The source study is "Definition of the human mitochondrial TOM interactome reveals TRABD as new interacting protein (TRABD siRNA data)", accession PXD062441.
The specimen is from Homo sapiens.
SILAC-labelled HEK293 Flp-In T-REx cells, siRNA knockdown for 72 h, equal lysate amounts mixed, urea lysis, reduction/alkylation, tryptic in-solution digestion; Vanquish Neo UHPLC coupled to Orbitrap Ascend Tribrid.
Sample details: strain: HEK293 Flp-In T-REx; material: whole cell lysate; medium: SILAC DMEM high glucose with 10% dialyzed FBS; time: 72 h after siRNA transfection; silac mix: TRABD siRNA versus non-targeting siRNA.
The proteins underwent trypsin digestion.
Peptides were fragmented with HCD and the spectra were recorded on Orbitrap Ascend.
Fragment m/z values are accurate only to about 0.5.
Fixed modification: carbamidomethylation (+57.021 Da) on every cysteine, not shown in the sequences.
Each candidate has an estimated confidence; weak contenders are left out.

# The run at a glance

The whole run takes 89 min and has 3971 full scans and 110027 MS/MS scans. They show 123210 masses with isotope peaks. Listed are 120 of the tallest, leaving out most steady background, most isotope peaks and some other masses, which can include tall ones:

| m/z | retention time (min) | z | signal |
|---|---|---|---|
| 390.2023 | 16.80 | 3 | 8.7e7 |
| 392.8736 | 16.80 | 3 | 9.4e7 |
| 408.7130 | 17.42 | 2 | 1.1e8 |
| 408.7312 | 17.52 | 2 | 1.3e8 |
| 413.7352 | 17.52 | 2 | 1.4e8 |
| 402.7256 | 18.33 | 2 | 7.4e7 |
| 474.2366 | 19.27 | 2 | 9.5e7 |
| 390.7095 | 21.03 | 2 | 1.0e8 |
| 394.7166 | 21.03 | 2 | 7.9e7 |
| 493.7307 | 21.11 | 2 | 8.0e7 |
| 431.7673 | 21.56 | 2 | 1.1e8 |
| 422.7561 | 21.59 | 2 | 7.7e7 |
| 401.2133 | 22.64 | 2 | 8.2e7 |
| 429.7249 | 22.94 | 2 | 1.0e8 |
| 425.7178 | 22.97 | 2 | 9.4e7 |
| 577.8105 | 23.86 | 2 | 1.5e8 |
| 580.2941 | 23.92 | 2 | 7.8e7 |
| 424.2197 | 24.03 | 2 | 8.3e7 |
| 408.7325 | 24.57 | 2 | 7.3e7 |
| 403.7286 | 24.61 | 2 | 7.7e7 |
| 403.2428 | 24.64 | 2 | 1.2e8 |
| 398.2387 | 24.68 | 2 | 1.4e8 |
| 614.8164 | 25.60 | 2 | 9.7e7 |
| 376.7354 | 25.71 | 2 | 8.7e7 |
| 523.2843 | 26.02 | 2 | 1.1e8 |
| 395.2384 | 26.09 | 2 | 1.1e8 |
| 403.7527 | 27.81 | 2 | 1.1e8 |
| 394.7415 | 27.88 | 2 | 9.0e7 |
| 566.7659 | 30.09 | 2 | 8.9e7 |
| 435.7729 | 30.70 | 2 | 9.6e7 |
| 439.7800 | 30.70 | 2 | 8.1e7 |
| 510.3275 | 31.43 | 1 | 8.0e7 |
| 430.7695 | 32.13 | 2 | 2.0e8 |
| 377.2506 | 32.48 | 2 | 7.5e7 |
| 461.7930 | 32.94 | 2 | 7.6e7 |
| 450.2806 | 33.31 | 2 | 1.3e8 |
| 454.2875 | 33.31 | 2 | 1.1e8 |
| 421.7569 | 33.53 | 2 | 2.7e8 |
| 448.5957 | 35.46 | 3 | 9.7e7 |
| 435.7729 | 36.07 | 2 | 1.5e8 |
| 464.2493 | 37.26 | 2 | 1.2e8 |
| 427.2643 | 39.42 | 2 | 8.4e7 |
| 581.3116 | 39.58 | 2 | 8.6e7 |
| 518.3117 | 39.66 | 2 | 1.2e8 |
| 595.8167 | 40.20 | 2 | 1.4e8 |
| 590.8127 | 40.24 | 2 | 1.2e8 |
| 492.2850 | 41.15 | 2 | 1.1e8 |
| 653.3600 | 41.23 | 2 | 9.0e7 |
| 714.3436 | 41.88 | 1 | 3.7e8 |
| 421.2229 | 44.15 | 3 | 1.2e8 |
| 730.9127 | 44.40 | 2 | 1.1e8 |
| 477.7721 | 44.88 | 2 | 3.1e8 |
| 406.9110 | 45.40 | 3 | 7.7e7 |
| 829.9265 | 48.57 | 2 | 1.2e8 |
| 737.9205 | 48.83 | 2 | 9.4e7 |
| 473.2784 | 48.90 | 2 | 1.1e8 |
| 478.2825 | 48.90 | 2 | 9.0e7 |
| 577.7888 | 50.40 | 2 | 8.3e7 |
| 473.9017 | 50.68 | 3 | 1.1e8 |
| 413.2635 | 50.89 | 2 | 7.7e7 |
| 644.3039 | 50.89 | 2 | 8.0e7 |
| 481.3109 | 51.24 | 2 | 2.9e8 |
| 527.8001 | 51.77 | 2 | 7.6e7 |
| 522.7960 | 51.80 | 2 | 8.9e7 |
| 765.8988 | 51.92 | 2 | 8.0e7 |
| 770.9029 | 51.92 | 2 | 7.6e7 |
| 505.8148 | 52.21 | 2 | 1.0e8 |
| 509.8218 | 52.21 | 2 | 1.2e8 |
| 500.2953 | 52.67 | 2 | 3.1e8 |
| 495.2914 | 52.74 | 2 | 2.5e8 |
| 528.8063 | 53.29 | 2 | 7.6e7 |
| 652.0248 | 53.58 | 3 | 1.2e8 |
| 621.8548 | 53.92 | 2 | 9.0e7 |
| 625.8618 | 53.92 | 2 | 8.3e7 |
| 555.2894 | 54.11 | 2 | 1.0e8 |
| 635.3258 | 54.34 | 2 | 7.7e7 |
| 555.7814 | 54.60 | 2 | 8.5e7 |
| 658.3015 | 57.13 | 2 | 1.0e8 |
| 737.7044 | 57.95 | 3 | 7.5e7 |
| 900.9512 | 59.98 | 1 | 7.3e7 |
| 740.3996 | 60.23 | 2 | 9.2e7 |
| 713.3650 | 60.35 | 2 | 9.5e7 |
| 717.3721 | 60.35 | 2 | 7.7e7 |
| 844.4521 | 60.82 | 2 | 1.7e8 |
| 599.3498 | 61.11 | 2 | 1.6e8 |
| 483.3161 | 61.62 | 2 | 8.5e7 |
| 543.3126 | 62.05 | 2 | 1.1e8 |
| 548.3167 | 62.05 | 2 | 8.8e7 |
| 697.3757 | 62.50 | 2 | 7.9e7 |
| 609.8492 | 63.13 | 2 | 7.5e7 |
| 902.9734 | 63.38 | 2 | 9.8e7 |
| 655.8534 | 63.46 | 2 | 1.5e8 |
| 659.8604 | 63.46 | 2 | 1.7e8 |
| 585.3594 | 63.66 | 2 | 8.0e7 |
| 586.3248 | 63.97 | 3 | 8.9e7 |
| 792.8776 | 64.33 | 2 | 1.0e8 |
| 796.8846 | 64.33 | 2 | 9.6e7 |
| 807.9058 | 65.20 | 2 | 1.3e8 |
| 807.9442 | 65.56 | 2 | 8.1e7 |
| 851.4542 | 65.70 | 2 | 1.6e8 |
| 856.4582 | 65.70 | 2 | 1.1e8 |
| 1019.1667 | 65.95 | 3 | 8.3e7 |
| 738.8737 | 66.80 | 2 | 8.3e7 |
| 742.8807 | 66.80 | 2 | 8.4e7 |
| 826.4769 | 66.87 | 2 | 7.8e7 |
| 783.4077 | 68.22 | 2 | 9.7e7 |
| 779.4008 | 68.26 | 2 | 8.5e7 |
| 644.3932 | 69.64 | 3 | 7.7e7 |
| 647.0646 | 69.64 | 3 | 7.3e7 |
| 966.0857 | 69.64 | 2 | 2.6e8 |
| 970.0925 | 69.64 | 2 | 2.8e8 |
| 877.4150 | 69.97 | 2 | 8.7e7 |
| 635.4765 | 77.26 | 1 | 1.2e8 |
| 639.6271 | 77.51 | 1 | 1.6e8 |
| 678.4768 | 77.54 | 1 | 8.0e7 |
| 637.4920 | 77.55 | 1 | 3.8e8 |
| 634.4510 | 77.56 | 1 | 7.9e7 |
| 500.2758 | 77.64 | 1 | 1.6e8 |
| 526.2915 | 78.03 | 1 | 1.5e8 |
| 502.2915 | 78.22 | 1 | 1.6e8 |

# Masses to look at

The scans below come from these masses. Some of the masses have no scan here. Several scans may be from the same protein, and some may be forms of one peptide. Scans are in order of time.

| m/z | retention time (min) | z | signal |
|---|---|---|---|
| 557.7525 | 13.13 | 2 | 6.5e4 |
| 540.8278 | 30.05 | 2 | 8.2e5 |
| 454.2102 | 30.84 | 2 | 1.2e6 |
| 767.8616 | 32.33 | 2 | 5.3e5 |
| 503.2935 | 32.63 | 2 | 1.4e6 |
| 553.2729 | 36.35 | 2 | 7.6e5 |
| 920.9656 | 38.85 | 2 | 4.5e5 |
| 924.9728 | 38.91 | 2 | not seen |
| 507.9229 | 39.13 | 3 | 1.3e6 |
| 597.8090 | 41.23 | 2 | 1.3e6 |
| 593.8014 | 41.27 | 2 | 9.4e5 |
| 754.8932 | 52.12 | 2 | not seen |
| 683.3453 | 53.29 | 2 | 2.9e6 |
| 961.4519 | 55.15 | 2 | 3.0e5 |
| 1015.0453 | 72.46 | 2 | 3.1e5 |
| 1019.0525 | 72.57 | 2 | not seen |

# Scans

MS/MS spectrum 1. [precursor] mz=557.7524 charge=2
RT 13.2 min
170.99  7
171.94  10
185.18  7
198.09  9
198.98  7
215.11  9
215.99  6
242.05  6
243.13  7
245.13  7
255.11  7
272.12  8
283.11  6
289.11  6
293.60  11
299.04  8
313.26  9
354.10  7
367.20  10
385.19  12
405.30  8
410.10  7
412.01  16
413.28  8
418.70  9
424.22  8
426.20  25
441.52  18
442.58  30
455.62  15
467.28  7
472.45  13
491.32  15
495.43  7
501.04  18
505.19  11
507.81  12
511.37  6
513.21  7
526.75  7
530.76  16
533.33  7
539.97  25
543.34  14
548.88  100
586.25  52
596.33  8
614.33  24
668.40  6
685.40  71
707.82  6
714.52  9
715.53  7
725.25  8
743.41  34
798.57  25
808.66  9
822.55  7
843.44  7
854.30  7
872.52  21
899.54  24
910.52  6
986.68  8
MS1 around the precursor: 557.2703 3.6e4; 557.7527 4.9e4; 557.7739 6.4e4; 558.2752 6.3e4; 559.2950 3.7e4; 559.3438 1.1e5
Call: GGGAEEATEAGR(+10) (confident, 99%)
From: Gamma-taxilin (TXLNG, Q9NUQ3)
Matched peaks:
m/z 185.18: y(1)
m/z 242.05: y(2)
m/z 313.26: y(3)
m/z 442.58: y(4)
m/z 543.34: y(5)
m/z 614.33: y(6)
m/z 743.41: y(7)
m/z 872.52: y(8)
m/z 472.45: y(9)(2+)
m/z 171.94: b(3)
m/z 243.13: b(4)
m/z 424.22: y(4)-18
m/z 596.33: y(6)-18
m/z 854.30: y(8)-18
m/z 354.10: b(5)-18
m/z 215.11: a(4)
m/z 501.04: b(6) or y(10)(2+)
m/z 548.88: p-18(2+)

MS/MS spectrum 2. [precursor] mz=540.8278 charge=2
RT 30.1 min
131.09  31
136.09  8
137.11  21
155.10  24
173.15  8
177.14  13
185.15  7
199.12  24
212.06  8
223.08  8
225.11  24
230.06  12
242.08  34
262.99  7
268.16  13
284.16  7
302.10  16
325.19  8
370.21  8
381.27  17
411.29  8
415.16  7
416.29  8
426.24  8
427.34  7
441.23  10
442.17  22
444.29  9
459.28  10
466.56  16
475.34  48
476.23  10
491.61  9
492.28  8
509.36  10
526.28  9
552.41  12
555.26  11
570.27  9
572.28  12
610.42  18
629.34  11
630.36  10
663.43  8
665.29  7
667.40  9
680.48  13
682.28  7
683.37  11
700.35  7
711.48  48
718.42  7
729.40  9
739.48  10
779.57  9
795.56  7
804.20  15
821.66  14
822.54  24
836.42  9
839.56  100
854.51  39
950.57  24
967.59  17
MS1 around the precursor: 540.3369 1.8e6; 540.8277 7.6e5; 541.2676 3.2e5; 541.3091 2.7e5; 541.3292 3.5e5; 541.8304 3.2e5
Call: LQQTTQLIK(+8) (confident, 99%)
From: Gamma-taxilin (TXLNG, Q9NUQ3)
Matched peaks:
m/z 155.10: y(1)
m/z 268.16: y(2)
m/z 381.27: y(3)
m/z 509.36: y(4)
m/z 610.42: y(5)
m/z 711.48: y(6)
m/z 839.56: y(7)
m/z 967.59: y(8)
m/z 242.08: b(2)
m/z 370.21: b(3)
m/z 572.28: b(5)
m/z 700.35: b(6)
m/z 137.11: y(1)-18
m/z 492.28: y(4)-17
m/z 411.29: y(7)-18(2+)
m/z 475.34: y(8)-18(2+)
m/z 225.11: b(2)-17
m/z 555.26: b(5)-17
m/z 682.28: b(6)-18
m/z 683.37: b(6)-17
m/z 795.56: b(7)-18

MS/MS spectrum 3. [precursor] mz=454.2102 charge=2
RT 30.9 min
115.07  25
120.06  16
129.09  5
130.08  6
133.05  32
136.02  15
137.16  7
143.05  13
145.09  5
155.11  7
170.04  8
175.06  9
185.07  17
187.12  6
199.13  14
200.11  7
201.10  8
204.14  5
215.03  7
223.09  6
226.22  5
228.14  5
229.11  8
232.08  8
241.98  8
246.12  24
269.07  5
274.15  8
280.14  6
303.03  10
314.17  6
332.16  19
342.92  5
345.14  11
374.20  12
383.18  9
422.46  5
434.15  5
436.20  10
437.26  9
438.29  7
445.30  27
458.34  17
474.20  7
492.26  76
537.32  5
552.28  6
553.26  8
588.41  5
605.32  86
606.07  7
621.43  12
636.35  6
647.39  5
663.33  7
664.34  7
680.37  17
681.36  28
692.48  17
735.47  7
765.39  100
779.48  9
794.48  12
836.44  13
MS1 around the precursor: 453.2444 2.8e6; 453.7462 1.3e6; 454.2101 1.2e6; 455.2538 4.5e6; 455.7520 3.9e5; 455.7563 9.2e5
Call: AACLCFR(+10) (confident, 99%)
From: Diphosphoinositol polyphosphate phosphohydrolase 2 (NUDT4, Q9NZJ9) (or a close relative)
Matched peaks:
m/z 185.07: y(1)
m/z 332.16: y(2)
m/z 492.26: y(3)
m/z 605.32: y(4)
m/z 765.39: y(5)
m/z 383.18: y(5)(2+)
m/z 836.44: y(6)
m/z 143.05: b(2)
m/z 303.03: b(3)
m/z 314.17: y(2)-18
m/z 474.20: y(3)-18
m/z 115.07: a(2)
m/z 445.30: p-18(2+)
m/z 120.06: imm F

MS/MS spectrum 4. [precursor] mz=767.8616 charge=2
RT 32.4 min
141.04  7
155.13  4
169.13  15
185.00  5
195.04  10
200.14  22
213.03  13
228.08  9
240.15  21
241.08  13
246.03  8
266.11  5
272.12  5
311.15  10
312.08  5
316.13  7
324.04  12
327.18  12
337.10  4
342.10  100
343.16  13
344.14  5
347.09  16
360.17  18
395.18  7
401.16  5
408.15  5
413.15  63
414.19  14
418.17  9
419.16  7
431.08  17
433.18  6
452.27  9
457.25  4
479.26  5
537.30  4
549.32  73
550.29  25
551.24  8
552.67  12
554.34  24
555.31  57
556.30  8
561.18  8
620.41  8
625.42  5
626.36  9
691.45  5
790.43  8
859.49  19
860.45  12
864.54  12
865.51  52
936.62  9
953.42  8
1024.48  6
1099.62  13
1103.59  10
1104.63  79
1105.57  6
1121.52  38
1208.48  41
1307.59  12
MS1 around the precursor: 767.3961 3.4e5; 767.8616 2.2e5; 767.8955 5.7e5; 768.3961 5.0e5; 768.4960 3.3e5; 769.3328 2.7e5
Call: NLVSPAYCTQESR(+10) (confident, 99%)
From: Gamma-taxilin (TXLNG, Q9NUQ3)
Matched peaks:
m/z 185.00: y(1)
m/z 272.12: y(2)
m/z 401.16: y(3)
m/z 790.43: y(6)
m/z 953.42: y(7)
m/z 1024.48: y(8)
m/z 1121.52: y(9)
m/z 561.18: y(9)(2+)
m/z 1208.48: y(10)
m/z 1307.59: y(11)
m/z 228.08: b(2)
m/z 327.18: b(3)
m/z 200.14: a(2)
m/z 554.34: a(6)

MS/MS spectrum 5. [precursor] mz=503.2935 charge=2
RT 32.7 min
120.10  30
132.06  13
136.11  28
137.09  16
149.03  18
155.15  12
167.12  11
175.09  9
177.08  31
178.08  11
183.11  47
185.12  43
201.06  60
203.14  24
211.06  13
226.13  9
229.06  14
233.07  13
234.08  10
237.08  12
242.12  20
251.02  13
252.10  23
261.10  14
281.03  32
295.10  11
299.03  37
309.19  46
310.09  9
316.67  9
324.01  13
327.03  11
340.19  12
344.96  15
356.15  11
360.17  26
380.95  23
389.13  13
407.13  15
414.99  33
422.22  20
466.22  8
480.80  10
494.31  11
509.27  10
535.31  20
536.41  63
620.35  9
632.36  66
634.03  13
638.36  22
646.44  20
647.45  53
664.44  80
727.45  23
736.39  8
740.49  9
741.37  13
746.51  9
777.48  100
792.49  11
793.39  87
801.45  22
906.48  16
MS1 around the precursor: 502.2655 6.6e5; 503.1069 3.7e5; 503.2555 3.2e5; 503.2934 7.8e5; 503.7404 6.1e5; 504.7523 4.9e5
Call: EVLQNLGPK(+8) (confident, 99%)
From: Isoform LCRMP-4 of Dihydropyrimidinase-related protein 3 (DPYSL3, Q14195-2)
Matched peaks:
m/z 155.15: y(1)
m/z 252.10: y(2)
m/z 309.19: y(3)
m/z 422.22: y(4)
m/z 536.41: y(5)
m/z 664.44: y(6)
m/z 777.48: y(7)
m/z 229.06: b(2)
m/z 211.06: b(2)-18
m/z 736.39: b(7)-18
m/z 201.06: a(2)
m/z 494.31: p-18(2+)

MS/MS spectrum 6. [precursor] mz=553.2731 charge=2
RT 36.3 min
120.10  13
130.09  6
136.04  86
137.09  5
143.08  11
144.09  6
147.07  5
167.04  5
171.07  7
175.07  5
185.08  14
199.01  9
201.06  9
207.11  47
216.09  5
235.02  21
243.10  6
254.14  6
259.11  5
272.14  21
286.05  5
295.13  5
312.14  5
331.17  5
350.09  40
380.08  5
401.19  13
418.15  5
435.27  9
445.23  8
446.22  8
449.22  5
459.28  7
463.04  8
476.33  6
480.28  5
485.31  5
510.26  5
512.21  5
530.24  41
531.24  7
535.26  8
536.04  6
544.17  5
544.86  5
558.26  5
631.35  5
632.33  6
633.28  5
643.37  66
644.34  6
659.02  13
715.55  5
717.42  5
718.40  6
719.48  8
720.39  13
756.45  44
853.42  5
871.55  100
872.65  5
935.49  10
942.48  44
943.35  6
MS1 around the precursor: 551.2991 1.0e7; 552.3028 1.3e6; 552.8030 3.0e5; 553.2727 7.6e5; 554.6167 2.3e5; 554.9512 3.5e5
Call: YADLLEESR(+10) (confident, 99%)
From: Gamma-taxilin (TXLNG, Q9NUQ3)
Matched peaks:
m/z 185.08: y(1)
m/z 272.14: y(2)
m/z 401.19: y(3)
m/z 530.24: y(4)
m/z 643.37: y(5)
m/z 756.45: y(6)
m/z 871.55: y(7)
m/z 942.48: y(8)
m/z 235.02: b(2)
m/z 350.09: b(3)
m/z 167.04: y(1)-18
m/z 254.14: y(2)-18
m/z 512.21: y(4)-18
m/z 853.42: y(7)-18
m/z 445.23: b(4)-18
m/z 558.26: b(5)-18
m/z 207.11: a(2)
m/z 435.27: a(4)
m/z 531.24: y(4) 13C
m/z 644.34: y(5) 13C
m/z 872.65: y(7) 13C
m/z 943.35: y(8) 13C

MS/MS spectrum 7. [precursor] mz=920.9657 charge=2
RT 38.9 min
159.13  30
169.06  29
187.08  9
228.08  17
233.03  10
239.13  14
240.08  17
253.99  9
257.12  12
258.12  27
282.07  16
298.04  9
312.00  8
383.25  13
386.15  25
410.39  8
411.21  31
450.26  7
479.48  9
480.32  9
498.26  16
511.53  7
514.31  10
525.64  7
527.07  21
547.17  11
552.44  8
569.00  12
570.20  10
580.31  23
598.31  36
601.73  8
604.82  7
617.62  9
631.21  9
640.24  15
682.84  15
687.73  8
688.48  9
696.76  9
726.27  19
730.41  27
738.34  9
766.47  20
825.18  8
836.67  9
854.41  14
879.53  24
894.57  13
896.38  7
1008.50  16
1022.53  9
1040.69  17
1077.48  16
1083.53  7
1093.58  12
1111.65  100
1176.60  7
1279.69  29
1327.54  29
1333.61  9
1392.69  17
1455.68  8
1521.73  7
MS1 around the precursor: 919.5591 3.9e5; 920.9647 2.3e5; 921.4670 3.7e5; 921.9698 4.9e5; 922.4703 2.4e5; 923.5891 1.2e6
Call: SAVQKPPSTGSAPAIESVD (confident, 99%)
From: Gamma-taxilin (TXLNG, Q9NUQ3)
Matched peaks:
m/z 233.03: y(2)
m/z 730.41: y(7)
m/z 1327.54: y(14)
m/z 1455.68: y(15)
m/z 159.13: b(2)
m/z 258.12: b(3)
m/z 386.15: b(4)
m/z 514.31: b(5)
m/z 896.38: b(9)
m/z 1040.69: b(11)
m/z 1111.65: b(12)
m/z 604.82: b(13)(2+)
m/z 1279.69: b(14)
m/z 1392.69: b(15)
m/z 1521.73: b(16)
m/z 240.08: b(3)-18
m/z 879.53: b(9)-17
m/z 1022.53: b(11)-18
m/z 1093.58: b(12)-18
m/z 1083.53: a(12)

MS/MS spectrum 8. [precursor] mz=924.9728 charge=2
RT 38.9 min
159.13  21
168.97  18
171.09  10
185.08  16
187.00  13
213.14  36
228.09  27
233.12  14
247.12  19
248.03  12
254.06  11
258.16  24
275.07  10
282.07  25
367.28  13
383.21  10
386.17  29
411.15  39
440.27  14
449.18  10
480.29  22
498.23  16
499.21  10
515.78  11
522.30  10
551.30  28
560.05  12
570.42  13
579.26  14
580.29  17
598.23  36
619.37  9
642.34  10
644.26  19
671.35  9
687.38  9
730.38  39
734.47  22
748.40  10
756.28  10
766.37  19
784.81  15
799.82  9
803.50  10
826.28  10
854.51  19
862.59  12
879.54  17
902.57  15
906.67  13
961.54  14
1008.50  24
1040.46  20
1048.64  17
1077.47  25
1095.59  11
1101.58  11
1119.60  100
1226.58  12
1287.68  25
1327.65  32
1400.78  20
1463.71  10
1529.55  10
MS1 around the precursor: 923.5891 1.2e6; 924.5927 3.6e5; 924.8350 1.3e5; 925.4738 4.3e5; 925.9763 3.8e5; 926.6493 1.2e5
Relative to scan 7, this peptide measures about 8.01 Da heavier. Recurring here: scan 7's b(2), b(3), b(4), y(2), y(7) and y(14). Moved by the same mass: scan 7's b(5) to 522.30, b(11) to 1048.64, b(12) to 1119.60, b(14) to 1287.68, b(15) to 1400.78.
Call: SAVQK(+8)PPSTGSAPAIESVD (confident, 99%)
From: Gamma-taxilin (TXLNG, Q9NUQ3)
Matched peaks:
m/z 233.12: y(2)
m/z 449.18: y(4)
m/z 730.38: y(7)
m/z 1327.65: y(14)
m/z 1463.71: y(15)
m/z 159.13: b(2)
m/z 258.16: b(3)
m/z 386.17: b(4)
m/z 522.30: b(5)
m/z 619.37: b(6)
m/z 803.50: b(8)
m/z 961.54: b(10)
m/z 1048.64: b(11)
m/z 1119.60: b(12)
m/z 1287.68: b(14)
m/z 1400.78: b(15)
m/z 1101.58: b(12)-18

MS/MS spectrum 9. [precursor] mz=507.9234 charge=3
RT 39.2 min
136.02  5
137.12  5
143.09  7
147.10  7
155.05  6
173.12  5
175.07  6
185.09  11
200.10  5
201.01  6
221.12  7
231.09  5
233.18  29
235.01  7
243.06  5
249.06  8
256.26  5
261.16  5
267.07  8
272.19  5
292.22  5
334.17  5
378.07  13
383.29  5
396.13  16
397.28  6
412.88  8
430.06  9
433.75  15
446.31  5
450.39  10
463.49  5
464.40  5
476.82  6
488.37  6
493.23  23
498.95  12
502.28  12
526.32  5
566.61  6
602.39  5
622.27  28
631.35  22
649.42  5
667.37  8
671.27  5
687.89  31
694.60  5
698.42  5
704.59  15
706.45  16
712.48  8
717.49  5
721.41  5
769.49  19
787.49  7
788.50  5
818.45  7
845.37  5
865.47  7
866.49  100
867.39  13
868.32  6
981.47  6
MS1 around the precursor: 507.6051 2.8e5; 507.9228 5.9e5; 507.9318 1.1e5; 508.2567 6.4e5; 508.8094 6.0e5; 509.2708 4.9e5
Call: FLEEHPGGEEVLR(+10) (confident, 99%)
From: Cytochrome b5 (CYB5A, P00167)
Matched peaks:
m/z 185.09: y(1)
m/z 526.32: y(4)
m/z 712.48: y(6)
m/z 769.49: y(7)
m/z 866.49: y(8)
m/z 433.75: y(8)(2+)
m/z 631.35: y(11)(2+)
m/z 687.89: y(12)(2+)
m/z 261.16: b(2)
m/z 498.95: b(9)(2+)
m/z 493.23: y(9)-18(2+)
m/z 622.27: y(11)-18(2+)
m/z 233.18: a(2)

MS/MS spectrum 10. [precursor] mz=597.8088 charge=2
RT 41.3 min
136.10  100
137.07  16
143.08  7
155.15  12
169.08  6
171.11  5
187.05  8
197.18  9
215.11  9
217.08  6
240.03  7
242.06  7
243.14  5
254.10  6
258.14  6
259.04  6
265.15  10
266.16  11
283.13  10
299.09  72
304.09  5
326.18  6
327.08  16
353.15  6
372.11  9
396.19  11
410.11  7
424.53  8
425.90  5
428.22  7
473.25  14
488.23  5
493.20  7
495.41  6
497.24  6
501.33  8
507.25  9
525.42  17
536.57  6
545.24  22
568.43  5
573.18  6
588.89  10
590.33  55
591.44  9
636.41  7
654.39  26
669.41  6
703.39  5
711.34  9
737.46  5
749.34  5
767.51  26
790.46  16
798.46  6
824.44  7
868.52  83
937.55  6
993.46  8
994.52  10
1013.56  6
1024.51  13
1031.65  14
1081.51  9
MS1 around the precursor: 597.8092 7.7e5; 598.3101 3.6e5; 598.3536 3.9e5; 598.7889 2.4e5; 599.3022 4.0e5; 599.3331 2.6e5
Call: YYTLEEIQK(+8) (confident, 99%)
From: Cytochrome b5 (CYB5A, P00167)
Matched peaks:
m/z 155.15: y(1)
m/z 283.13: y(2)
m/z 396.19: y(3)
m/z 525.42: y(4)
m/z 654.39: y(5)
m/z 767.51: y(6)
m/z 868.52: y(7)
m/z 1031.65: y(8)
m/z 327.08: b(2)
m/z 428.22: b(3)
m/z 265.15: y(2)-18
m/z 266.16: y(2)-17
m/z 636.41: y(5)-18
m/z 749.34: y(6)-18
m/z 1013.56: y(8)-18
m/z 410.11: b(3)-18
m/z 299.09: a(2)
m/z 507.25: y(4)-18 or y(8)-18(2+)
m/z 588.89: p-18(2+)

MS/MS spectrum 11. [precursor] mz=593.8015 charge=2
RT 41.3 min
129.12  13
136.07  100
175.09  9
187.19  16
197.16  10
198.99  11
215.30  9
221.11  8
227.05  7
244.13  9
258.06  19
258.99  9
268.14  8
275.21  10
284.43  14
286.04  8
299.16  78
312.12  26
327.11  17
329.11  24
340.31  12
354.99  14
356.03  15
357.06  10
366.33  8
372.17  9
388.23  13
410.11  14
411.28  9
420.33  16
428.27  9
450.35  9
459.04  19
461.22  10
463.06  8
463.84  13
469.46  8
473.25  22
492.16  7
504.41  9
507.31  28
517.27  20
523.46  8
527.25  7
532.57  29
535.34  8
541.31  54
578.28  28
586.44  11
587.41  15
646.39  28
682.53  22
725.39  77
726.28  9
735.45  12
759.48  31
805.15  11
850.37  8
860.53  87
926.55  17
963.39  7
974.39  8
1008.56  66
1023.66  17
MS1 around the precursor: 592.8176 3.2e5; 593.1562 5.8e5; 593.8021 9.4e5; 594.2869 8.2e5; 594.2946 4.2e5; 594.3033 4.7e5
Compared with scan 10, this peptide measures about 8.01 Da lighter. Recurring here: that scan's b(2) and b(3). Shifted by that mass: that scan's y(2) to 275.21, y(3) to 388.23, y(4) to 517.27, y(5) to 646.39, y(6) to 759.48.
Call: YYTLEEIQK (confident, 99%)
From: Cytochrome b5 (CYB5A, P00167)
Matched peaks:
m/z 275.21: y(2)
m/z 388.23: y(3)
m/z 517.27: y(4)
m/z 646.39: y(5)
m/z 759.48: y(6)
m/z 860.53: y(7)
m/z 1023.66: y(8)
m/z 327.11: b(2)
m/z 428.27: b(3)
m/z 541.31: b(4)
m/z 129.12: y(1)-18
m/z 523.46: b(4)-18
m/z 299.16: a(2)

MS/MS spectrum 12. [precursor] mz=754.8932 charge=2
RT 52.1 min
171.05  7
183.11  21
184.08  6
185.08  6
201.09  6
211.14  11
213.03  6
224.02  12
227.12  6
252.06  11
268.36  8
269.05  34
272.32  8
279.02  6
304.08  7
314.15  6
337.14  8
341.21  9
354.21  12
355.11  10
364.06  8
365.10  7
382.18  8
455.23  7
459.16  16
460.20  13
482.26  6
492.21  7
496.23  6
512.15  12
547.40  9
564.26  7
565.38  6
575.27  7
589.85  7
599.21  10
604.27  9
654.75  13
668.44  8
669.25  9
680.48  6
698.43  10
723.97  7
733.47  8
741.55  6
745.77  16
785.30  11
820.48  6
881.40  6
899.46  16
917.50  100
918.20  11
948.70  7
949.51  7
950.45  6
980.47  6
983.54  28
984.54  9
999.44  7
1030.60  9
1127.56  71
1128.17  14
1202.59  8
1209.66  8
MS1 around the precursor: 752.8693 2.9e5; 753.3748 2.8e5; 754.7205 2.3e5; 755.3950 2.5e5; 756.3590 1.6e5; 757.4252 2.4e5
Call: NGPLPIPSEGSGFTK(+8) (confident, 99%)
From: Proteasome adapter and scaffold protein ECM29 (ECPAS, Q5VYK3)
Matched peaks:
m/z 547.40: y(5)
m/z 604.27: y(6)
m/z 733.47: y(7)
m/z 820.48: y(8)
m/z 917.50: y(9)
m/z 459.16: y(9)(2+)
m/z 1030.60: y(10)
m/z 1127.56: y(11)
m/z 669.25: y(13)(2+)
m/z 269.05: b(3)
m/z 382.18: b(4)
m/z 899.46: y(9)-18
m/z 252.06: b(3)-17
m/z 364.06: b(4)-18
m/z 575.27: b(6)-17
m/z 354.21: a(4)
m/z 745.77: p-18(2+)

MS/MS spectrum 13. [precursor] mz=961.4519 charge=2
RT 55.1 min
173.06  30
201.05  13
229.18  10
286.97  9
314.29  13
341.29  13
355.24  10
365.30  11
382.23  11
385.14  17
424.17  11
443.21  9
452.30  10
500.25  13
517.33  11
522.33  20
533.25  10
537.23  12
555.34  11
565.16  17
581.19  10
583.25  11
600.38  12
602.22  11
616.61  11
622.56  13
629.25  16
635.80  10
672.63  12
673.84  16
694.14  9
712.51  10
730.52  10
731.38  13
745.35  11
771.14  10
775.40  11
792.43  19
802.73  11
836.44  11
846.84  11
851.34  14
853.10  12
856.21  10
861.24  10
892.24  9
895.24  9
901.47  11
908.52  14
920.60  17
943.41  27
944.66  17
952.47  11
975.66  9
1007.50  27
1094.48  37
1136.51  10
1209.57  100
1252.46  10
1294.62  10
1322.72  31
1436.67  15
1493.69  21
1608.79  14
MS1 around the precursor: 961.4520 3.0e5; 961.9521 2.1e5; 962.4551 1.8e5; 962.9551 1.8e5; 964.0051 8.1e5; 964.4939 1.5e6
Call: SLLDGNIDSSQYEDSLR(+10) (confident, 99%)
From: Paired amphipathic helix protein Sin3a (SIN3A, Q96ST3)
Matched peaks:
m/z 385.14: y(3)
m/z 500.25: y(4)
m/z 629.25: y(5)
m/z 792.43: y(6)
m/z 920.60: y(7)
m/z 1007.50: y(8)
m/z 1094.48: y(9)
m/z 1209.57: y(10)
m/z 1322.72: y(11)
m/z 1436.67: y(12)
m/z 1493.69: y(13)
m/z 1608.79: y(14)
m/z 201.05: b(2)
m/z 314.29: b(3)
m/z 600.38: b(6)
m/z 775.40: y(6)-17
m/z 583.25: b(6)-17
m/z 173.06: a(2)
m/z 952.47: p-18(2+)

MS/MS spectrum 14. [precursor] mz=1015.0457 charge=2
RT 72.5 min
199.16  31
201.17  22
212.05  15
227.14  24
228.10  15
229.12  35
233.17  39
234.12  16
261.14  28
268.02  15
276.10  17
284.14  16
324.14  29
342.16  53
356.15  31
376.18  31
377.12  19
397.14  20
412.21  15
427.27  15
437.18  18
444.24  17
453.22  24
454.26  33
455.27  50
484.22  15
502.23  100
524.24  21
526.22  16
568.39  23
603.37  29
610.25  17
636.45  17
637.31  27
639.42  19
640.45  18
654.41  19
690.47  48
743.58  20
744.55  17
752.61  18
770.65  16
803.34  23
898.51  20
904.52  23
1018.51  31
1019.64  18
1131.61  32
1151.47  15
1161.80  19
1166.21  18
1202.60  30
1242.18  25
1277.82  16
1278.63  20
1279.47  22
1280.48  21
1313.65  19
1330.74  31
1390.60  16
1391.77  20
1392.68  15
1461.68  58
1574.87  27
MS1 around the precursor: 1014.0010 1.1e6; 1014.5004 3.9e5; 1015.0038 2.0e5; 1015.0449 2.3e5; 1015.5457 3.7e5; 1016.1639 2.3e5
Call: EVLLLMQALNTLSTPEEK (confident, 99%)
From: Gamma-taxilin (TXLNG, Q9NUQ3) (or a close relative)
Matched peaks:
m/z 276.10: y(2)
m/z 502.23: y(4)
m/z 603.37: y(5)
m/z 690.47: y(6)
m/z 803.34: y(7)
m/z 904.52: y(8)
m/z 1018.51: y(9)
m/z 1131.61: y(10)
m/z 1202.60: y(11)
m/z 1330.74: y(12)
m/z 1461.68: y(13)
m/z 1574.87: y(14)
m/z 229.12: b(2)
m/z 342.16: b(3)
m/z 455.27: b(4)
m/z 568.39: b(5)
m/z 898.51: b(8)
m/z 484.22: y(4)-18
m/z 1313.65: y(12)-17
m/z 324.14: b(3)-18
m/z 201.17: a(2)
m/z 427.27: a(4)
m/z 1019.64: y(9) 13C

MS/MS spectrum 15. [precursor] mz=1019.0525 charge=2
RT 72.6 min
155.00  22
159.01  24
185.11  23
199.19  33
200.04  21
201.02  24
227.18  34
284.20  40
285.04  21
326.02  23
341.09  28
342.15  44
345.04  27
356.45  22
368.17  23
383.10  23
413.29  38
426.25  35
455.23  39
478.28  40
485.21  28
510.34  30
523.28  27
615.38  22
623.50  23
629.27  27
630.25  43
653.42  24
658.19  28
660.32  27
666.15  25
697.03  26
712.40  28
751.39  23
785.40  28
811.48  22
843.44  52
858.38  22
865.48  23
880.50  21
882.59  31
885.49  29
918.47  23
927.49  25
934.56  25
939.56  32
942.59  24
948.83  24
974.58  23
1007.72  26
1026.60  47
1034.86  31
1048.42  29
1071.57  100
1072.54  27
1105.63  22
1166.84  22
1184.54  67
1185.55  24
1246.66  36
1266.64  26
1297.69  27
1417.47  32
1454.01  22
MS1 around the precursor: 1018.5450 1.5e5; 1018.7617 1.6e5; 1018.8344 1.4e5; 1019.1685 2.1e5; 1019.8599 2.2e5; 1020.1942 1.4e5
Against scan 14, the neutral mass is about 8.01 Da heavier. Recurring here: that scan's b(3) and b(4). Moved by the same mass: that scan's y(2) to 284.20, y(4) to 510.34, y(7) to 811.48, y(9) to 1026.60.
Call: EVLLLMQALNTLSTPEEK(+8) (possible, 60%) or none of these (possible, 40%)
From: Gamma-taxilin (TXLNG, Q9NUQ3) (or a close relative), if the peptide is right
Matched peaks:
m/z 284.20: y(2)
m/z 413.29: y(3)
m/z 510.34: y(4)
m/z 811.48: y(7)
m/z 1026.60: y(9)
m/z 342.15: b(3)
m/z 455.23: b(4)
m/z 880.50: b(8)-18
m/z 201.02: a(2)

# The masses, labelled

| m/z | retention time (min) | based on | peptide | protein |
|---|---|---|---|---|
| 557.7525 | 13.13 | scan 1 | GGGAEEATEAGR(+10) | TXLNG |
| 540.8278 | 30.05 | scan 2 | LQQTTQLIK(+8) | TXLNG |
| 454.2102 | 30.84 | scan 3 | AACLCFR(+10) | NUDT4 (or a close relative) |
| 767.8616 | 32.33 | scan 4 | NLVSPAYCTQESR(+10) | TXLNG |
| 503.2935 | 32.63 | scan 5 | EVLQNLGPK(+8) | DPYSL3 |
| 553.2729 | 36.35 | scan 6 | YADLLEESR(+10) | TXLNG |
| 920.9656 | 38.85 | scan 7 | SAVQKPPSTGSAPAIESVD | TXLNG |
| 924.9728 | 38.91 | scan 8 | SAVQK(+8)PPSTGSAPAIESVD | TXLNG |
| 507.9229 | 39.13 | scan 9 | FLEEHPGGEEVLR(+10) | CYB5A |
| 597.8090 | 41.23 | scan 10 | YYTLEEIQK(+8) | CYB5A |
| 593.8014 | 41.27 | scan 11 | YYTLEEIQK | CYB5A |
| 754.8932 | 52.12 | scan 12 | NGPLPIPSEGSGFTK(+8) | ECPAS |
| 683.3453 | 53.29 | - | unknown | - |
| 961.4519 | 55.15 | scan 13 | SLLDGNIDSSQYEDSLR(+10) | SIN3A |
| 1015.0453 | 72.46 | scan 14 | EVLLLMQALNTLSTPEEK | TXLNG (or a close relative) |
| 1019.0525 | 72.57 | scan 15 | EVLLLMQALNTLSTPEEK(+8) (uncertain) | TXLNG (or a close relative), if the peptide is right |

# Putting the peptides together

- Scans 1, 2, 4, 6, 7, 8 and 14: 6 peptides of Gamma-taxilin (TXLNG, Q9NUQ3). These scans cover residues 13-24, 94-106, 138-155, 163-171, 308-316 and 510-528 of its 528 residues. 1 of the peptides could also come from a close relative. Scan 15 may belong here too.
- Scans 9, 10 and 11: 2 peptides of Cytochrome b5 (CYB5A, P00167). These scans cover residues 11-19 and 40-52 of its 134 residues.